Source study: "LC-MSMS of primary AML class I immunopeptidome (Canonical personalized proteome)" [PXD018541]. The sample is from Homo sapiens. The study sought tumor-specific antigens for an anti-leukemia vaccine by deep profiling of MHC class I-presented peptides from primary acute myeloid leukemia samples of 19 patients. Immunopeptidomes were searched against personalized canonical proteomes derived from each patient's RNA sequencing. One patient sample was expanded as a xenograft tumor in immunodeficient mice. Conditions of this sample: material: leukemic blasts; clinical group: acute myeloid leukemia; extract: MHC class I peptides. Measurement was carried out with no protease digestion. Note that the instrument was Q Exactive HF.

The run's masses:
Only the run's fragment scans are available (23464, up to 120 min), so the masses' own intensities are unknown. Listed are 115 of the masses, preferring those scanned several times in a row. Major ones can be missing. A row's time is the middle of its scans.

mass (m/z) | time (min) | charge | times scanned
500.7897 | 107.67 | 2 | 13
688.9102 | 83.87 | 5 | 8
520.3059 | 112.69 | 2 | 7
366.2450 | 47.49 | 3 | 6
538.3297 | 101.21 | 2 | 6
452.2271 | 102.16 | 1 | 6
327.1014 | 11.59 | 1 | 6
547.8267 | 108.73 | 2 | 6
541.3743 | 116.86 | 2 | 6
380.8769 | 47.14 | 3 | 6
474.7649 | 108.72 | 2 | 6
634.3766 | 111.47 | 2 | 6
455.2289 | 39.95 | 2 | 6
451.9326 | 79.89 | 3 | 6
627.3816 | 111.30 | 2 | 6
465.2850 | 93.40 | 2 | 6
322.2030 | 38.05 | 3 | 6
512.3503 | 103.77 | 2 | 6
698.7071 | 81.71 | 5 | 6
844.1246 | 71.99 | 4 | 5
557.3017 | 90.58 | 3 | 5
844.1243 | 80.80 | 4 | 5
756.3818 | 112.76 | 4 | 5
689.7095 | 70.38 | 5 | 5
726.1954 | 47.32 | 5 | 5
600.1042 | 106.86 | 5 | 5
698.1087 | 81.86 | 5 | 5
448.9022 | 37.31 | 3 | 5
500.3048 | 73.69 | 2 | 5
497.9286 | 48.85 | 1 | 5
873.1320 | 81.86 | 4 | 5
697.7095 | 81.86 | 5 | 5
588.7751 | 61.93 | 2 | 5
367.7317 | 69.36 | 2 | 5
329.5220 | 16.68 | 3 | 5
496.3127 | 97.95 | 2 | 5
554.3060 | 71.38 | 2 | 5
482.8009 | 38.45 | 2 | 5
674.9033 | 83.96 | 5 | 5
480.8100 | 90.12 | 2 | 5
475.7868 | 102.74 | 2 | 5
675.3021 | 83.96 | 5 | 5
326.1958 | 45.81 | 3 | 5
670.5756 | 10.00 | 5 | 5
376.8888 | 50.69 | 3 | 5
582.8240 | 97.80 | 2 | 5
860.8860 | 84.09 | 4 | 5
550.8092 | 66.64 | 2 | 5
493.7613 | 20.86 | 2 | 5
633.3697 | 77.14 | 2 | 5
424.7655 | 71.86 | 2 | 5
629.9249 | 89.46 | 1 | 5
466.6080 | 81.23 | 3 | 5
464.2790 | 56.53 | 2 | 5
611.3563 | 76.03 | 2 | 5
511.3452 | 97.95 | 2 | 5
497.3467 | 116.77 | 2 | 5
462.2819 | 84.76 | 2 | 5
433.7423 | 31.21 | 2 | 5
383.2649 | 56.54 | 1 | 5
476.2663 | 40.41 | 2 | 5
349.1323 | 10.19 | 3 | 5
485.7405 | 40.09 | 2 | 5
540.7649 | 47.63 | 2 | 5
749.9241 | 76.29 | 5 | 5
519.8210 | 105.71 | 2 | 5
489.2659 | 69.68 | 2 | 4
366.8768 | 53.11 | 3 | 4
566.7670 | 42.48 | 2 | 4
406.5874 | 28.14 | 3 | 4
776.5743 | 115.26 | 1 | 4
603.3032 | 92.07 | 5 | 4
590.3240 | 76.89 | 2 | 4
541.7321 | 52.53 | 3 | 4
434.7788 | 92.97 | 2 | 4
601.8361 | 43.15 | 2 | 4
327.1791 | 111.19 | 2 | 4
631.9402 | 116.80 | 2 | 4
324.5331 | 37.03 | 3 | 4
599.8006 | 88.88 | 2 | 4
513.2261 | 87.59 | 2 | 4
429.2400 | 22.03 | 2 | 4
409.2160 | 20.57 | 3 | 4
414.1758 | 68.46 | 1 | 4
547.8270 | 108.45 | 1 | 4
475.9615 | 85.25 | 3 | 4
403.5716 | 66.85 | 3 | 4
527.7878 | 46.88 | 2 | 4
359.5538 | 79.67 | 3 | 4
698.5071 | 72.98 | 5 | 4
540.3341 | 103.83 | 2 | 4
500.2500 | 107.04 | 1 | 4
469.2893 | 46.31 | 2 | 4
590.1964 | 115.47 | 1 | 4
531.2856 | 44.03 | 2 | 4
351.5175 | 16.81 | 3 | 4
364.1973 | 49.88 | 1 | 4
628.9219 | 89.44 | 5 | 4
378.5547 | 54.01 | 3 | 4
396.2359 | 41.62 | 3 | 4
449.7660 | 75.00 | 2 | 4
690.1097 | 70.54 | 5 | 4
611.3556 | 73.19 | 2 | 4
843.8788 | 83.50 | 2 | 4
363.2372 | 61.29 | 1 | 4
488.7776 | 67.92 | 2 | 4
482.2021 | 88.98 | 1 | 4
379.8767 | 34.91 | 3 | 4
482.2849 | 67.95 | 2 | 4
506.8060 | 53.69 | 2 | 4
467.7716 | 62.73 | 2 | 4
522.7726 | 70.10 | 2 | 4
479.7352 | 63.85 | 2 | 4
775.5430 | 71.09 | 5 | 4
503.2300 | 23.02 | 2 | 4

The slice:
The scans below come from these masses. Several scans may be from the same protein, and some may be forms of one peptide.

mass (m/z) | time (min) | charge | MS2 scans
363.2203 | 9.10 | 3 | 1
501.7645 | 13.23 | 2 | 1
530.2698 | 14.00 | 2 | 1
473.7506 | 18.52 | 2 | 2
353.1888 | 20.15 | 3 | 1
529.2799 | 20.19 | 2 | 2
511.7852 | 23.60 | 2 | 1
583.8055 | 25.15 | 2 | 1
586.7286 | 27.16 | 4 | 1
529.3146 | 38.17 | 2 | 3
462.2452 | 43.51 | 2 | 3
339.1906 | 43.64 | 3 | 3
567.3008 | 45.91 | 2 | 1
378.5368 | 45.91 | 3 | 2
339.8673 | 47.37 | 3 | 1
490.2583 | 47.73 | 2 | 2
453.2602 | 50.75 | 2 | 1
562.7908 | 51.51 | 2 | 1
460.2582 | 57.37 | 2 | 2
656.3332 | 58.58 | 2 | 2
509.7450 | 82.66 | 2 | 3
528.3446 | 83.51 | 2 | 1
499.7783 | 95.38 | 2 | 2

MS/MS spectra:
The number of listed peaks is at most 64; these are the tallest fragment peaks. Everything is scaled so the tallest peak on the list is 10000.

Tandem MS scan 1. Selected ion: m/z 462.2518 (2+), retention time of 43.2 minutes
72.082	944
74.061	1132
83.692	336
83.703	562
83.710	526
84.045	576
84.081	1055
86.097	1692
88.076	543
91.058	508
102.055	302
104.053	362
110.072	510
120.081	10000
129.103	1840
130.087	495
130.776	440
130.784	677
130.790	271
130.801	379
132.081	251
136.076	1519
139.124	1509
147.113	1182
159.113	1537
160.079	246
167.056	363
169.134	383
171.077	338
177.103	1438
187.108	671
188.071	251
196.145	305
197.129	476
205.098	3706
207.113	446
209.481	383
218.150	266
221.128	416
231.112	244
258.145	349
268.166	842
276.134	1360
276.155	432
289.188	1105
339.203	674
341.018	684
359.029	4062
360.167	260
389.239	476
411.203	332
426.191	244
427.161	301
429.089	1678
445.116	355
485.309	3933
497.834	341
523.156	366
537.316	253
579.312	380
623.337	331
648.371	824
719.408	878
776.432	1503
Rank 1: FGAYPVAAK, confident, 99%
Protein: Membrane-bound acylglycerophosphatidylinositol O-acyltransferase MBOAT7 (MBOAT7, Q96N66)
Annotation: y1 at 147.113, y2 at 218.150, y3 at 289.188, y5 at 485.309, y6 at 648.371, y7 at 719.408, y8 at 776.432, b2 at 205.098, b3 at 276.134, y1-H2O at 129.103, y1-NH3 at 130.087, a2 at 177.103, internal PV-CO at 169.134, internal PV at 197.129, internal PVA at 268.166, internal PVAA at 339.203, imm V at 72.082, imm K-NH3 at 84.081, imm F at 120.081, imm Y at 136.076

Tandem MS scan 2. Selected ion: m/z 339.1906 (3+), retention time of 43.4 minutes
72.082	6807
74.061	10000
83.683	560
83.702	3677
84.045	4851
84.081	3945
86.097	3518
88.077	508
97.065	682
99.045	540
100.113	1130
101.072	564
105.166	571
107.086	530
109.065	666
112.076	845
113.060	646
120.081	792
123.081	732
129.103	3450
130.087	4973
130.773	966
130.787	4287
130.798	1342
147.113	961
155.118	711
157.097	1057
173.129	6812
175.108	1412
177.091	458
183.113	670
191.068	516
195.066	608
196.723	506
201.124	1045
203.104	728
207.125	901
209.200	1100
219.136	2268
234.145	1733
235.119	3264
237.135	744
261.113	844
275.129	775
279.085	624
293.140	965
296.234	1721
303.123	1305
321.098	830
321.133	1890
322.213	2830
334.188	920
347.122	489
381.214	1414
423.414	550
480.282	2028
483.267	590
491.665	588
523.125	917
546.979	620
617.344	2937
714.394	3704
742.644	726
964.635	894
Rank 1: TTVPHVFSK, confident, 99%
Protein: Mitogen-activated protein kinase kinase kinase 1 (MAP3K1, Q13233)
Annotation: y1 at 147.113, y1++ at 74.061, y2 at 234.145, y3 at 381.214, y4 at 480.282, y5 at 617.344, y6 at 714.394, b2 at 203.104, y1-H2O at 129.103, y1-NH3 at 130.087, a2 at 175.108, internal VPH at 334.188, imm V at 72.082, imm K-NH3 at 84.081, imm F at 120.081

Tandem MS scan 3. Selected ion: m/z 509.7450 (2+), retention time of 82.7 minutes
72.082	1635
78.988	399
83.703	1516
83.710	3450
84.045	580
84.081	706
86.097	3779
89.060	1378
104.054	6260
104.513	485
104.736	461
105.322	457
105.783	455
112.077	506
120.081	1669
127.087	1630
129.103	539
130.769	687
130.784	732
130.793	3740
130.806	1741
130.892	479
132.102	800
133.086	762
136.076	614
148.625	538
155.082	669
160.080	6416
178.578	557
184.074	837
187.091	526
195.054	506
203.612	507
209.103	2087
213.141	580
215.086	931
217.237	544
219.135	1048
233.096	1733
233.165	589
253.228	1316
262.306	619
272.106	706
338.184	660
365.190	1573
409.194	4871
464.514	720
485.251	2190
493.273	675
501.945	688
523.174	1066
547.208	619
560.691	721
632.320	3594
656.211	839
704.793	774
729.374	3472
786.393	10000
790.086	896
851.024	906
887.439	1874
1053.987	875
Rank 1: MTGPFFRY, confident, 99%
Protein: Membrane-bound acylglycerophosphatidylinositol O-acyltransferase MBOAT7 (MBOAT7, Q96N66)
Annotation: y2 at 338.184, y3 at 485.251, y4 at 632.320, y5 at 729.374, y5++ at 365.190, y6 at 786.393, y7 at 887.439, b2 at 233.096, b2-H2O at 215.086, b3-H2O at 272.106, imm M at 104.054, imm F at 120.081, imm Y at 136.076

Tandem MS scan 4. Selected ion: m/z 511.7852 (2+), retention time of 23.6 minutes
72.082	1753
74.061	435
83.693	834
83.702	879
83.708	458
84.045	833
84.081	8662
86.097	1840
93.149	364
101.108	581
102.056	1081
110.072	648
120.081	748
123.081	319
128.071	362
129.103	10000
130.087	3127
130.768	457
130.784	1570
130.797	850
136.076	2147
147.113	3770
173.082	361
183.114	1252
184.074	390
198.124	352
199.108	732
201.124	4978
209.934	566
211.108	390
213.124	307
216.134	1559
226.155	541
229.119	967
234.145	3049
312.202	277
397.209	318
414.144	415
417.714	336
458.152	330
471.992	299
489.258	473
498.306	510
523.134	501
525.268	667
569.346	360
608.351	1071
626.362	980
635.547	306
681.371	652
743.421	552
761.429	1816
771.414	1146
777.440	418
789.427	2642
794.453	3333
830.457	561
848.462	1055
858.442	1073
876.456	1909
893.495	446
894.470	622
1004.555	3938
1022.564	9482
Rank 1: EVLRAGYSK, confident, 99%
Protein: Atrial natriuretic peptide receptor 3 (NPR3, P17342)
Annotation: y1 at 147.113, y2 at 234.145, y3 at 397.209, y5 at 525.268, y6 at 681.371, y7 at 794.453, b2 at 229.119, b4 at 498.306, b5 at 569.346, b6 at 626.362, b7 at 789.427, b8 at 876.456, y1-H2O at 129.103, y1-NH3 at 130.087, y2-H2O at 216.134, b2-H2O at 211.108, b6-H2O at 608.351, b7-H2O at 771.414, b8-H2O at 858.442, a1 at 102.056, a2 at 201.124, a7 at 761.429, a8 at 848.462, prec at 1022.564, imm V at 72.082, imm E-H2O at 84.045, imm K-NH3 at 84.081, imm L/I at 86.097, imm K at 101.108, imm Y at 136.076

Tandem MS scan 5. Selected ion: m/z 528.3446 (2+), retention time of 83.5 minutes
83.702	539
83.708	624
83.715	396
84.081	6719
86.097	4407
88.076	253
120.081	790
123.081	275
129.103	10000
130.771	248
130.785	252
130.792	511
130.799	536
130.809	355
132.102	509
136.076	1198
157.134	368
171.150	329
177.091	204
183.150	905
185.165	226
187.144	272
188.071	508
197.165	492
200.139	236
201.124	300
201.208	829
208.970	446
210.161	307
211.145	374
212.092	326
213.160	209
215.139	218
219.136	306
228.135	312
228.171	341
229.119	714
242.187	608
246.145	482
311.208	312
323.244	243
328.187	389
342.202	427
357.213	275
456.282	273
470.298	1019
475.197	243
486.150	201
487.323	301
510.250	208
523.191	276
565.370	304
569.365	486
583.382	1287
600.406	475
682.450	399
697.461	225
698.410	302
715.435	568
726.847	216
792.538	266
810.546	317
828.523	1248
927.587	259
Rank 1: KVLDLKINL, confident, 99%
Protein: Intermembrane lipid transfer protein VPS13A (VPS13A, Q96RL7)
Annotation: y1 at 132.102, y2 at 246.145, y4 at 487.323, y5 at 600.406, y6 at 715.435, y7 at 828.523, y8 at 927.587, b2 at 228.171, b4 at 456.282, b5 at 569.365, b6 at 697.461, b7 at 810.546, y2-H2O at 228.135, y2-NH3 at 229.119, y3-NH3 at 342.202, y4-NH3 at 470.298, y5-NH3 at 583.382, y6-NH3 at 698.410, b2-H2O at 210.161, b2-NH3 at 211.145, b3-H2O at 323.244, b7-H2O at 792.538, internal VLD at 328.187, internal DLK at 357.213, imm K-NH3 at 84.081, imm L/I at 86.097

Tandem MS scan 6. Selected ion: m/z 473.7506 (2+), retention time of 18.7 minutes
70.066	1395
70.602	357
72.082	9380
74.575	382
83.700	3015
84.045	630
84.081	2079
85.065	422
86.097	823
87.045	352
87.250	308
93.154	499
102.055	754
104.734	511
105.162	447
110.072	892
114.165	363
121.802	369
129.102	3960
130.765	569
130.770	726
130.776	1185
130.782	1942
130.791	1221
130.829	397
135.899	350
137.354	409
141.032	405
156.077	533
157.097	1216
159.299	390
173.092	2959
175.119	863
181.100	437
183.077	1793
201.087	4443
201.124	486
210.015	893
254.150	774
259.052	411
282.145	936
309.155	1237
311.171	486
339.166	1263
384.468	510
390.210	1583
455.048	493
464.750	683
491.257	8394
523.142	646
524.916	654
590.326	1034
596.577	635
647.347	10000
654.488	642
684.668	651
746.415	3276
Rank 1: EAVGVTSQR, confident, 99%
Protein: Transcription intermediary factor 1-alpha (TRIM24, O15164)
Annotation: y1 at 175.119, y3 at 390.210, y4 at 491.257, y5 at 590.326, y6 at 647.347, y7 at 746.415, b2 at 201.087, b2-H2O at 183.077, b3-H2O at 282.145, b4-H2O at 339.166, a1 at 102.055, a2 at 173.092, prec-H2O++ at 464.750, internal VG-CO at 129.102, internal VG at 157.097, internal VT at 201.124, imm V at 72.082, imm E-H2O at 84.045

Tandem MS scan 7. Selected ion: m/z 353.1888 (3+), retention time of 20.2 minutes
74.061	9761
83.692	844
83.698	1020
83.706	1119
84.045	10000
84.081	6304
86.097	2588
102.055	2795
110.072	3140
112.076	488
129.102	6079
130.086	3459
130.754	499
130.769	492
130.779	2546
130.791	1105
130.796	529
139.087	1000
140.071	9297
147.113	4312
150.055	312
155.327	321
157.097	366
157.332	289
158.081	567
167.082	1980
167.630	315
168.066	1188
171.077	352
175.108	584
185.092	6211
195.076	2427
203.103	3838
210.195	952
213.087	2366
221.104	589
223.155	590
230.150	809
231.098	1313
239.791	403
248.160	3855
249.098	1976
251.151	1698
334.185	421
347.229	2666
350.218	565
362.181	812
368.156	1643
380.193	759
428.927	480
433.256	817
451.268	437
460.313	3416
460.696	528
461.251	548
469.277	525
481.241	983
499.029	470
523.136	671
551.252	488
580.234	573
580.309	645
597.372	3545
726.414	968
Rank 1: ETTEHLVTK, confident, 99%
Protein: Kinesin-like protein KIF11 (KIF11, P52732)
Annotation: y1 at 147.113, y1++ at 74.061, y2 at 248.160, y3 at 347.229, y4 at 460.313, y5 at 597.372, y6 at 726.414, b2 at 231.098, y1-H2O at 129.102, y1-NH3 at 130.086, y2-H2O at 230.150, b2-H2O at 213.087, b5-H2O at 580.234, a1 at 102.055, a2 at 203.103, internal HL-CO at 223.155, internal HL at 251.151, internal HLV at 350.218, internal EHL-H2O at 362.181, internal TEH at 368.156, internal EHL at 380.193, internal HLVT at 451.268, internal TEHL at 481.241, imm E-H2O at 84.045, imm K-NH3 at 84.081, imm L/I at 86.097, imm H at 110.072

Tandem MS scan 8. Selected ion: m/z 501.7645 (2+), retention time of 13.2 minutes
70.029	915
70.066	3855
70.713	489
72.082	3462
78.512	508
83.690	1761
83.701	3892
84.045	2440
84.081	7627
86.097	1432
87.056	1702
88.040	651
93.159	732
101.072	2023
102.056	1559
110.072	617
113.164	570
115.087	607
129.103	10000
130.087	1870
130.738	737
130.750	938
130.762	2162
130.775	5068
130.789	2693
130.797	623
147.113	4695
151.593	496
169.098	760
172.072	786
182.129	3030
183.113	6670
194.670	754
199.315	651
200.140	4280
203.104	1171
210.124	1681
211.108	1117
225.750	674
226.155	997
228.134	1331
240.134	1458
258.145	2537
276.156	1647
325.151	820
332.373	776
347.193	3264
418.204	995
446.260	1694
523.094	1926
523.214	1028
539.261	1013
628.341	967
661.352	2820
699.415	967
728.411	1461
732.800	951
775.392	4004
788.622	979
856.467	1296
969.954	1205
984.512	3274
Rank 1: QVNGGTVAEK, confident, 99%
Protein: Large ribosomal subunit protein uL3 (RPL3, P39023)
Annotation: y1 at 147.113, y2 at 276.156, y3 at 347.193, y4 at 446.260, y7 at 661.352, y8 at 775.392, b2 at 228.134, y1-H2O at 129.103, y1-NH3 at 130.087, y2-H2O at 258.145, b2-H2O at 210.124, b2-NH3 at 211.108, b3-NH3 at 325.151, b6-H2O at 539.261, a1 at 101.072, a2 at 200.140, imm V at 72.082, imm E-H2O at 84.045, imm K-NH3 at 84.081, imm N at 87.056, imm E at 102.056

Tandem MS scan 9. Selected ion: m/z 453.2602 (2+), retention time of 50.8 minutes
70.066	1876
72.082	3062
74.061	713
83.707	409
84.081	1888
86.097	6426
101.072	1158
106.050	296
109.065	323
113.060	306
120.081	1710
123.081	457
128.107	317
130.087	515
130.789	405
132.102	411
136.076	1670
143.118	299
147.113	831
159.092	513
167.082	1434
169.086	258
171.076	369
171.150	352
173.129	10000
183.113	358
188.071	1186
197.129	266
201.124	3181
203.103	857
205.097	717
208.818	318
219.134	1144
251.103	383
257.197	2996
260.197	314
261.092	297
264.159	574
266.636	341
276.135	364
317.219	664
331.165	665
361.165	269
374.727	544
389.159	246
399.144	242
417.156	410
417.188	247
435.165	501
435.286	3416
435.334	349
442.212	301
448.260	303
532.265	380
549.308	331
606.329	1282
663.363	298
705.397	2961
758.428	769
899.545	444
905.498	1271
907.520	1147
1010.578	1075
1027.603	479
Rank 1: TVVGTMGLK, confident, 99%
Protein: NAD-dependent protein deacylase sirtuin-6 (SIRT6, Q8N6T7)
Annotation: y1 at 147.113, y2 at 260.197, y3 at 317.219, y4 at 448.260, y5 at 549.308, y6 at 606.329, y7 at 705.397, b2 at 201.124, y1-NH3 at 130.087, b2-H2O at 183.113, a1 at 74.061, a2 at 173.129, imm V at 72.082, imm K-NH3 at 84.081, imm L/I at 86.097

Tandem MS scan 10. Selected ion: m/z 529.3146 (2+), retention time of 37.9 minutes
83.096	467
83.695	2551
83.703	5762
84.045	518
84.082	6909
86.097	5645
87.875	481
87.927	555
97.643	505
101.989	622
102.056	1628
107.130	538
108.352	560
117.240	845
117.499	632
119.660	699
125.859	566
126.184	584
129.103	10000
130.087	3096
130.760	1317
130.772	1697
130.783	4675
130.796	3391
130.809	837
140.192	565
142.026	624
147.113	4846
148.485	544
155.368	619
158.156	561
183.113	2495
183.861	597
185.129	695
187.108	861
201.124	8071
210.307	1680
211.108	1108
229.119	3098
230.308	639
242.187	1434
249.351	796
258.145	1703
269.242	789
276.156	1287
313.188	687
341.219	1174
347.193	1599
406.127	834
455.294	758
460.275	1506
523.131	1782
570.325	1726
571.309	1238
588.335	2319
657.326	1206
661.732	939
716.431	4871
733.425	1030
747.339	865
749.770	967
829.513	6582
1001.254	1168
Rank 1: EVLKQLAEK, confident, 99%
Protein: Stathmin (STMN1, P16949)
Annotation: y1 at 147.113, y2 at 276.156, y3 at 347.193, y4 at 460.275, y5 at 588.335, y6 at 716.431, y7 at 829.513, b2 at 229.119, y1-H2O at 129.103, y1-NH3 at 130.087, y2-H2O at 258.145, y5-H2O at 570.325, y5-NH3 at 571.309, b2-H2O at 211.108, a1 at 102.056, a2 at 201.124, internal LA at 185.129, internal LK at 242.187, internal QLA at 313.188, imm E-H2O at 84.045, imm K-NH3 at 84.082, imm L/I at 86.097

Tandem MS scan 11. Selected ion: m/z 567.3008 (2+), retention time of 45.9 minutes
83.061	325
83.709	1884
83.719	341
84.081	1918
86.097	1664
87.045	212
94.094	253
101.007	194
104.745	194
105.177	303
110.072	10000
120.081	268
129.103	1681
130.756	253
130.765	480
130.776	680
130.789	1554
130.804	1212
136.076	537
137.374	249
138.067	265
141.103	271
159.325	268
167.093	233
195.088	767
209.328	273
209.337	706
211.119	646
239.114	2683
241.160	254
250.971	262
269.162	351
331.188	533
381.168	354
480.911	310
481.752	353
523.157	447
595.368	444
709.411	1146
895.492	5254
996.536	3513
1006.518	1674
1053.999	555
Rank 1: HTWNGIRHL, confident, 99%
Protein: Succinate dehydrogenase cytochrome b560 subunit, mitochondrial (SDHC, Q99643)
Annotation: y2 at 269.162, y5 at 595.368, y6 at 709.411, y7 at 895.492, y8 at 996.536, b2 at 239.114, a2 at 211.119, imm L/I at 86.097, imm H at 110.072

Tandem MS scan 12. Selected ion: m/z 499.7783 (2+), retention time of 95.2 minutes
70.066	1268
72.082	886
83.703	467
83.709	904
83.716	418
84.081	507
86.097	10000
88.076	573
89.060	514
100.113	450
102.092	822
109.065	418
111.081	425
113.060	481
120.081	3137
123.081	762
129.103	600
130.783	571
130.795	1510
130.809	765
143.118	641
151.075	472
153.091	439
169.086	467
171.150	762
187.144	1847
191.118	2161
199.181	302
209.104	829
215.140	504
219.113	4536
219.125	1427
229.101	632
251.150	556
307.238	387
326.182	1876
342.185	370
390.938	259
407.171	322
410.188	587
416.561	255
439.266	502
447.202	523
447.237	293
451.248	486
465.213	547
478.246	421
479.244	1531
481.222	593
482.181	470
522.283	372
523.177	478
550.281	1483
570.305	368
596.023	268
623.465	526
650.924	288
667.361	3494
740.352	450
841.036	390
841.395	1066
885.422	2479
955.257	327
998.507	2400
Rank 1: FAIPMIHAV, confident, 99%
Protein: ATP-dependent RNA helicase DDX24 (DDX24, Q9GZR7)
Annotation: y3 at 326.182, y4 at 439.266, y5 at 570.305, y6 at 667.361, b2 at 219.113, a2 at 191.118, internal HA at 209.104, internal PM at 229.101, internal IH at 251.150, internal IPM at 342.185, internal PMIH at 479.244, internal PMIHA at 550.281, imm P at 70.066, imm V at 72.082, imm L/I at 86.097, imm F at 120.081

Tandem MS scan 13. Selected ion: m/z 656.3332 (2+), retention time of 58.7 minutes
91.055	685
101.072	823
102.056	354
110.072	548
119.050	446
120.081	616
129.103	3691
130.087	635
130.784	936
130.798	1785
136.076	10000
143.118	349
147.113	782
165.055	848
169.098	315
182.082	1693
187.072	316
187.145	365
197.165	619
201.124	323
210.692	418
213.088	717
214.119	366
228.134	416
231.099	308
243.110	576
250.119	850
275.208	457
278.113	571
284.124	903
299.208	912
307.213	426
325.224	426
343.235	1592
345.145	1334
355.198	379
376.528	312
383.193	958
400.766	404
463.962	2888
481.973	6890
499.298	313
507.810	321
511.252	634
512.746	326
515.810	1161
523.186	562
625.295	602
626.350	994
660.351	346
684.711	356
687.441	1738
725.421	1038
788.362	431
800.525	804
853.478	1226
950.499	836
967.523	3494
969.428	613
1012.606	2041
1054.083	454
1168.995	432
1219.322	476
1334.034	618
Rank 1: KTLPADVQNYY, confident, 99%
Protein: Protein SCAF11 (SCAF11, Q99590)
Annotation: y1 at 182.082, y2 at 345.145, y8 at 969.428, b3 at 343.235, b6 at 626.350, b7 at 725.421, b8 at 853.478, b9 at 967.523, b3-H2O at 325.224, b9-NH3 at 950.499, internal PAD at 284.124, internal PADV at 383.193, internal PADVQ at 511.252, internal PADVQN at 625.295, imm Q at 101.072, imm Y at 136.076

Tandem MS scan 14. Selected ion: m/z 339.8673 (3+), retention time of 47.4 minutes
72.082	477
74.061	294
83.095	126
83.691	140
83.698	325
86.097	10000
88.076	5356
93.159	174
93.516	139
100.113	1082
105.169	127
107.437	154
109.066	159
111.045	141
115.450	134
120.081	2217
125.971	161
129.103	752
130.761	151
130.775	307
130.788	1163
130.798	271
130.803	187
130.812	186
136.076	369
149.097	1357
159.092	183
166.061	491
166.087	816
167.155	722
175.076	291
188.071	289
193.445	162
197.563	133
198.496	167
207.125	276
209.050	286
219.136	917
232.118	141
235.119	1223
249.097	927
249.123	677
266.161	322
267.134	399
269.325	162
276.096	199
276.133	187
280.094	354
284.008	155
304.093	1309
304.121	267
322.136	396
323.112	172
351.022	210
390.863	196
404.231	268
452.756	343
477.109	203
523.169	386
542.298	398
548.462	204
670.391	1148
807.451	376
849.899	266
Rank 1: IPHKKFTF, confident, 99%
Protein: Crooked neck-like protein 1 (CRNKL1, Q9BZJ0)
Annotation: y1 at 166.087, y2 at 267.134, y4 at 542.298, y5 at 670.391, y6 at 807.451, y6++ at 404.231, y7++ at 452.756, y2-H2O at 249.123, internal PH-CO at 207.125, internal PH at 235.119, internal HK at 266.161, imm T at 74.061, imm L/I at 86.097, imm F at 120.081

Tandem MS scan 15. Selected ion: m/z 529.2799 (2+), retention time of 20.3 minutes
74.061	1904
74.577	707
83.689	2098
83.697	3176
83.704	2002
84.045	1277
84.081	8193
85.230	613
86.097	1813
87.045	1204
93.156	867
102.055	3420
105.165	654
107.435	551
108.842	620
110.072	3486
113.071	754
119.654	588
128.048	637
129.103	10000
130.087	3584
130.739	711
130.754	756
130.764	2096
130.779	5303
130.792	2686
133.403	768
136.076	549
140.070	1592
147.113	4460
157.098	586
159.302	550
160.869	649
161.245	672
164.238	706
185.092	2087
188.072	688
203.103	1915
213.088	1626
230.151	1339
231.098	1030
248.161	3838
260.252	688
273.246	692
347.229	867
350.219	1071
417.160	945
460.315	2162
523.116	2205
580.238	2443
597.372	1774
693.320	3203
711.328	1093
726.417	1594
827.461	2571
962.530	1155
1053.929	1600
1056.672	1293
Same neutral mass as scan 7, at another charge and at about the same time. Shared peaks include scan 7's b2, y1, y2, y3, y4, y5 and y6.
Rank 1: ETTEHLVTK, confident, 99%
Protein: Kinesin-like protein KIF11 (KIF11, P52732)
Annotation: y1 at 147.113, y2 at 248.161, y3 at 347.229, y4 at 460.315, y5 at 597.372, y6 at 726.417, y7 at 827.461, b2 at 231.098, b6 at 711.328, y1-H2O at 129.103, y1-NH3 at 130.087, y2-H2O at 230.151, b2-H2O at 213.088, b5-H2O at 580.238, b6-H2O at 693.320, a1 at 102.055, a2 at 203.103, internal HLV at 350.219, imm T at 74.061, imm E-H2O at 84.045, imm K-NH3 at 84.081, imm L/I at 86.097, imm H at 110.072

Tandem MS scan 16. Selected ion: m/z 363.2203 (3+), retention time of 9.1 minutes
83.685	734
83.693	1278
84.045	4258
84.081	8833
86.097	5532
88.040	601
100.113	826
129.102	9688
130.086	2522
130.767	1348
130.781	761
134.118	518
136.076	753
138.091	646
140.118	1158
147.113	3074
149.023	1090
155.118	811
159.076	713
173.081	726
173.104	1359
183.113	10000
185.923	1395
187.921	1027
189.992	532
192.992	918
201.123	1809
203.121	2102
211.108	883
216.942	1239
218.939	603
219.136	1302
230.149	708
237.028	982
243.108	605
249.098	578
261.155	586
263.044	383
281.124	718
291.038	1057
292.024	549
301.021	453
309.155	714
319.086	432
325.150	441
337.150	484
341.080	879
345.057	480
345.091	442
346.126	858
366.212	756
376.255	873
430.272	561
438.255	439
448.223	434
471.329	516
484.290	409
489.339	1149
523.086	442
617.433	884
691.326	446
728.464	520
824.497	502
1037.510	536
Rank 1: EVNQKLTKK, confident, 99%
Protein: Kinesin-like protein KIF11 (KIF11, P52732)
Annotation: y1 at 147.113, y3 at 376.255, y4 at 489.339, y5 at 617.433, y7++ at 430.272, y1-H2O at 129.102, y1-NH3 at 130.086, y4-H2O at 471.329, y6-NH3 at 728.464, b2-H2O at 211.108, b3-H2O at 325.150, a2 at 201.123, internal NQKL at 484.290, imm E-H2O at 84.045, imm K-NH3 at 84.081, imm L/I at 86.097

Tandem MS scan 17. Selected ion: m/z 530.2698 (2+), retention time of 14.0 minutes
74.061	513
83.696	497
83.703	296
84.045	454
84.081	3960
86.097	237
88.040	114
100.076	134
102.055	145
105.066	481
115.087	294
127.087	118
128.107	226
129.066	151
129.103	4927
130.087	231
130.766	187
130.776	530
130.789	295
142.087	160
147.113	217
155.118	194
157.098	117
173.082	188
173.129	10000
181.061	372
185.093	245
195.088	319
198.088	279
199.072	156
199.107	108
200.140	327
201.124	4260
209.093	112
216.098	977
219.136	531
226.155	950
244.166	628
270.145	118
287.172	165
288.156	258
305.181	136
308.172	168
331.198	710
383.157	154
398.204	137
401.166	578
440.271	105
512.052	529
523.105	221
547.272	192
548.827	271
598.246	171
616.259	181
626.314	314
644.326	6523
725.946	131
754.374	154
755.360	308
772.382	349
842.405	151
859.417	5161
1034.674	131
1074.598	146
Rank 1: TVSQPSESPK, confident, 99%
Protein: Protein SCAF11 (SCAF11, Q99590)
Annotation: y1 at 147.113, y2 at 244.166, y3 at 331.198, y5 at 547.272, y6 at 644.326, y7 at 772.382, y8 at 859.417, b2 at 201.124, b3 at 288.156, y1-H2O at 129.103, y1-NH3 at 130.087, y2-H2O at 226.155, y6-H2O at 626.314, y7-H2O at 754.374, y7-NH3 at 755.360, b3-H2O at 270.145, b4-H2O at 398.204, a1 at 74.061, a2 at 173.129, internal PS-CO at 157.098, internal PS at 185.093, internal SQ-H2O at 198.088, internal SQ at 216.098, internal PSES at 401.166, imm E-H2O at 84.045, imm K-NH3 at 84.081, imm E at 102.055

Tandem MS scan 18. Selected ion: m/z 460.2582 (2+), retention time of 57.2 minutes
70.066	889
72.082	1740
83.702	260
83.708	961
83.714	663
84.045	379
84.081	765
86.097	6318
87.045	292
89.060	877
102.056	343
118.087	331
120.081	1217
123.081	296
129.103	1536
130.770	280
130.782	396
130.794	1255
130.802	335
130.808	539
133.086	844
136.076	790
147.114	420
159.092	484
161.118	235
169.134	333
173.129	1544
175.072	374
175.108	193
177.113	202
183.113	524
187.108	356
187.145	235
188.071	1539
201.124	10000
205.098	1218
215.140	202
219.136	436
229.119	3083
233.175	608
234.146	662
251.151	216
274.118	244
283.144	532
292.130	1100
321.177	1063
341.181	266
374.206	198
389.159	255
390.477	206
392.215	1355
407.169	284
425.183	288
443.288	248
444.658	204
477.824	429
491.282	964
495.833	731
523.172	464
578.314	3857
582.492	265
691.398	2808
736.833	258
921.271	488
Rank 1: DLLSVASSK, confident, 99%
Protein: BTB/POZ domain-containing protein KCTD9 (KCTD9, Q7L273)
Annotation: y1 at 147.114, y2 at 234.146, y3 at 321.177, y4 at 392.215, y5 at 491.282, y6 at 578.314, y7 at 691.398, b2 at 229.119, y1-H2O at 129.103, y4-H2O at 374.206, a2 at 201.124, internal SS at 175.072, internal SV at 187.108, imm V at 72.082, imm K-NH3 at 84.081, imm L/I at 86.097

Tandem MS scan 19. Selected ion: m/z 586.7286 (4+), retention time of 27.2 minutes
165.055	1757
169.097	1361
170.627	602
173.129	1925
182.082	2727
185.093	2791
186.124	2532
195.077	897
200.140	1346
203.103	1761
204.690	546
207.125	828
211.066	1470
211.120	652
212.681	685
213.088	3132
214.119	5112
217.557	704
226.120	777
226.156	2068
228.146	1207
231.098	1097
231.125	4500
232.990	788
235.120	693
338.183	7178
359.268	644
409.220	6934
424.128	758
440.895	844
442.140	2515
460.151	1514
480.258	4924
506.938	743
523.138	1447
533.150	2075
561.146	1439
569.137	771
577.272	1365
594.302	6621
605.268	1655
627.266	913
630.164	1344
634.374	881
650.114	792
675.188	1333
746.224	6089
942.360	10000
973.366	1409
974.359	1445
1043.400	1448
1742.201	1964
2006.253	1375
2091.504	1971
Rank 1: unknown

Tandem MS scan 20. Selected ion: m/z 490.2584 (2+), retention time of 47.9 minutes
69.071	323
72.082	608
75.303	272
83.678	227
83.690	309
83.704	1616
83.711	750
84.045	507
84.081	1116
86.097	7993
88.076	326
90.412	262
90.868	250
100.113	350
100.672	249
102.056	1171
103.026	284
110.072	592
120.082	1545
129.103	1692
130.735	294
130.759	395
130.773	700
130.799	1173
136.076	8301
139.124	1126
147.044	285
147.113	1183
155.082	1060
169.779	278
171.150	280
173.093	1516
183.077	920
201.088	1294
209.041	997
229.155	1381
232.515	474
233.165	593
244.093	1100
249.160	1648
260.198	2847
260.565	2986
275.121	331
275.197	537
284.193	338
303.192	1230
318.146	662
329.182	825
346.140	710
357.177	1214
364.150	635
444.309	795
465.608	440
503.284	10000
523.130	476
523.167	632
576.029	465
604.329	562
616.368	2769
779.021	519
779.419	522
Rank 1: EAYIGADIK, confident, 99%
Protein: Cell division cycle protein 16 homolog (CDC16, Q13042)
Annotation: y1 at 147.113, y2 at 260.198, y5 at 503.284, y6 at 616.368, b2 at 201.088, b3 at 364.150, y1-H2O at 129.103, b2-H2O at 183.077, b3-H2O at 346.140, a1 at 102.056, a2 at 173.093, internal GAD at 244.093, internal IGAD at 357.177, imm E-H2O at 84.045, imm K-NH3 at 84.081, imm L/I at 86.097, imm Y at 136.076

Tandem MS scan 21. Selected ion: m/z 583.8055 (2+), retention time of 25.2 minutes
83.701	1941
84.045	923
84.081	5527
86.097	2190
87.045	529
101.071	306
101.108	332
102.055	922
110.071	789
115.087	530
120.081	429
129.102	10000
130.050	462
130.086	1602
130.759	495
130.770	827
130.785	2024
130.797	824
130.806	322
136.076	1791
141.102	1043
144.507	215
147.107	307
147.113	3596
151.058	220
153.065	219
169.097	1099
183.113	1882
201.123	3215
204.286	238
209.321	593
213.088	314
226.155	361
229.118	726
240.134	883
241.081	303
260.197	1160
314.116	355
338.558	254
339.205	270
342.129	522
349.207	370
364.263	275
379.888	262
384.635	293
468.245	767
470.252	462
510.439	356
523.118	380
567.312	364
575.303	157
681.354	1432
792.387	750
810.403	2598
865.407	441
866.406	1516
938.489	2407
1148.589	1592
Rank 1: EVKENSGYLK, confident, 99%
Protein: Mitochondrial import receptor subunit TOM70 (TOMM70, O94826)
Annotation: y1 at 147.113, y2 at 260.197, y5 at 567.312, y6 at 681.354, y7 at 810.403, y8 at 938.489, b2 at 229.118, y1-H2O at 129.102, y1-NH3 at 130.086, y7-H2O at 792.387, b3-H2O at 339.205, b4-H2O at 468.245, a1 at 102.055, a2 at 201.123, imm E-H2O at 84.045, imm K-NH3 at 84.081, imm L/I at 86.097, imm K at 101.108, imm Y at 136.076

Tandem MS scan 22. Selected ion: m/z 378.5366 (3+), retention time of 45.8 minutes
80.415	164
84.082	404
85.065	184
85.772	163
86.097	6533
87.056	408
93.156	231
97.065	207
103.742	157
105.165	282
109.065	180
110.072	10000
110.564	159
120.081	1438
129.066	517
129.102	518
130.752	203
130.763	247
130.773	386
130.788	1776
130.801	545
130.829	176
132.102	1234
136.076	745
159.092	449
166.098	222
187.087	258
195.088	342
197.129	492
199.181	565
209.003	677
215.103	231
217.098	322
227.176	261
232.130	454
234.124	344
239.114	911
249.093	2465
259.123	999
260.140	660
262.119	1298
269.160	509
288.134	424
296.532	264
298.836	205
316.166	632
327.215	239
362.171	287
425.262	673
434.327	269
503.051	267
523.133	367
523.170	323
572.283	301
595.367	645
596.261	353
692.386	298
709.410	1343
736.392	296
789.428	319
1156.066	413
The same neutral mass as scan 11, in a different charge state and at about the same time. Recurring here: scan 11's b2, y2, y5 and y6.
Rank 1: HTWNGIRHL, confident, 99%
Protein: Succinate dehydrogenase cytochrome b560 subunit, mitochondrial (SDHC, Q99643)
Annotation: y1 at 132.102, y2 at 269.160, y3 at 425.262, y5 at 595.367, y6 at 709.410, b2 at 239.114, b5 at 596.261, y6-NH3 at 692.386, internal TW-CO at 260.140, internal TW at 288.134, internal GIR at 327.215, imm L/I at 86.097, imm N at 87.056, imm H at 110.072, imm W at 159.092

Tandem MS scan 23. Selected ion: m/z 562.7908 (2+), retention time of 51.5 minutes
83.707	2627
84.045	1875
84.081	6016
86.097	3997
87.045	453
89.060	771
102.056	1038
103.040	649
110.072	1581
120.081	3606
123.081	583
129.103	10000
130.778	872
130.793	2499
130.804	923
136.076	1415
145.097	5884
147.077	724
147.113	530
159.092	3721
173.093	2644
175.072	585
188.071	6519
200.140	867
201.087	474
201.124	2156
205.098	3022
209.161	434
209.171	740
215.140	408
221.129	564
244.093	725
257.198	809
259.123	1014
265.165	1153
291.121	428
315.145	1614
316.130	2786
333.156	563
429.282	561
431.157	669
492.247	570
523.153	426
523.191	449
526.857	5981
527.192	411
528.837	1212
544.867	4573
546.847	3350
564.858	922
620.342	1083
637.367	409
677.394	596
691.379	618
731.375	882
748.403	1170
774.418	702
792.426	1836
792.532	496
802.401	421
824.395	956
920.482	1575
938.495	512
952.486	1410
Rank 1: TAKKTFDQW, confident, 99%
Protein: Dynamin-like GTPase OPA1, mitochondrial (OPA1, O60313)
Annotation: y1 at 205.098, y2 at 333.156, y6 at 824.395, y7 at 952.486, b2 at 173.093, b4 at 429.282, b6 at 677.394, b7 at 792.426, b8 at 920.482, y2-H2O at 315.145, y2-NH3 at 316.130, y3-NH3 at 431.157, b7-H2O at 774.418, a2 at 145.097, internal KTFD at 492.247, imm Q-NH3 at 84.045, imm K-NH3 at 84.081, imm F at 120.081, imm W at 159.092

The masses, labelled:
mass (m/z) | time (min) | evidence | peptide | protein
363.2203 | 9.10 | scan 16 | EVNQKLTKK | KIF11
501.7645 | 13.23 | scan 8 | QVNGGTVAEK | RPL3
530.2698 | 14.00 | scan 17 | TVSQPSESPK | SCAF11
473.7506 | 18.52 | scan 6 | EAVGVTSQR | TRIM24
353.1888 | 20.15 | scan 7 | ETTEHLVTK | KIF11
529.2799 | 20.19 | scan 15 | ETTEHLVTK | KIF11
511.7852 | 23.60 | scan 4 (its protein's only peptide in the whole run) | EVLRAGYSK | NPR3 (rests on one peptide)
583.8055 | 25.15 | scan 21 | EVKENSGYLK | TOMM70
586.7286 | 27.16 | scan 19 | unlabelled | -
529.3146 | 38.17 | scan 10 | EVLKQLAEK | STMN1
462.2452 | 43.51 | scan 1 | FGAYPVAAK | MBOAT7
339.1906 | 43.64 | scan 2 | TTVPHVFSK | MAP3K1
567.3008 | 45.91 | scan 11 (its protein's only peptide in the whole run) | HTWNGIRHL | SDHC (rests on one peptide)
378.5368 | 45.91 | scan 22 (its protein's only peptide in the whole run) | HTWNGIRHL | SDHC (rests on one peptide)
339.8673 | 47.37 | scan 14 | IPHKKFTF | CRNKL1
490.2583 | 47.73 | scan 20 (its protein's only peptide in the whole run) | EAYIGADIK | CDC16 (rests on one peptide)
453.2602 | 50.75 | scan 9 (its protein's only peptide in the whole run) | TVVGTMGLK | SIRT6 (rests on one peptide)
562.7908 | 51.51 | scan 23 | TAKKTFDQW | OPA1
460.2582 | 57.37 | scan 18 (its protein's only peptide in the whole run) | DLLSVASSK | KCTD9 (rests on one peptide)
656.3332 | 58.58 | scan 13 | KTLPADVQNYY | SCAF11
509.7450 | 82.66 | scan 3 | MTGPFFRY | MBOAT7
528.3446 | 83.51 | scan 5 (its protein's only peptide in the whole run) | KVLDLKINL | VPS13A (rests on one peptide)
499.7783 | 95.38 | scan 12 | FAIPMIHAV | DDX24

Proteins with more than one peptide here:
- Scans 1 and 3: 2 peptides of Membrane-bound acylglycerophosphatidylinositol O-acyltransferase MBOAT7 (MBOAT7, Q96N66). These scans cover residues 163-170 and 261-269 of its 472 residues.
- Scans 7, 15 and 16: 2 peptides of Kinesin-like protein KIF11 (KIF11, P52732). These scans cover residues 364-372 and 1037-1045 of its 1056 residues.
- Scans 13 and 17: 2 peptides of Protein SCAF11 (SCAF11, Q99590). These scans cover residues 769-778 and 1152-1162 of its 1463 residues.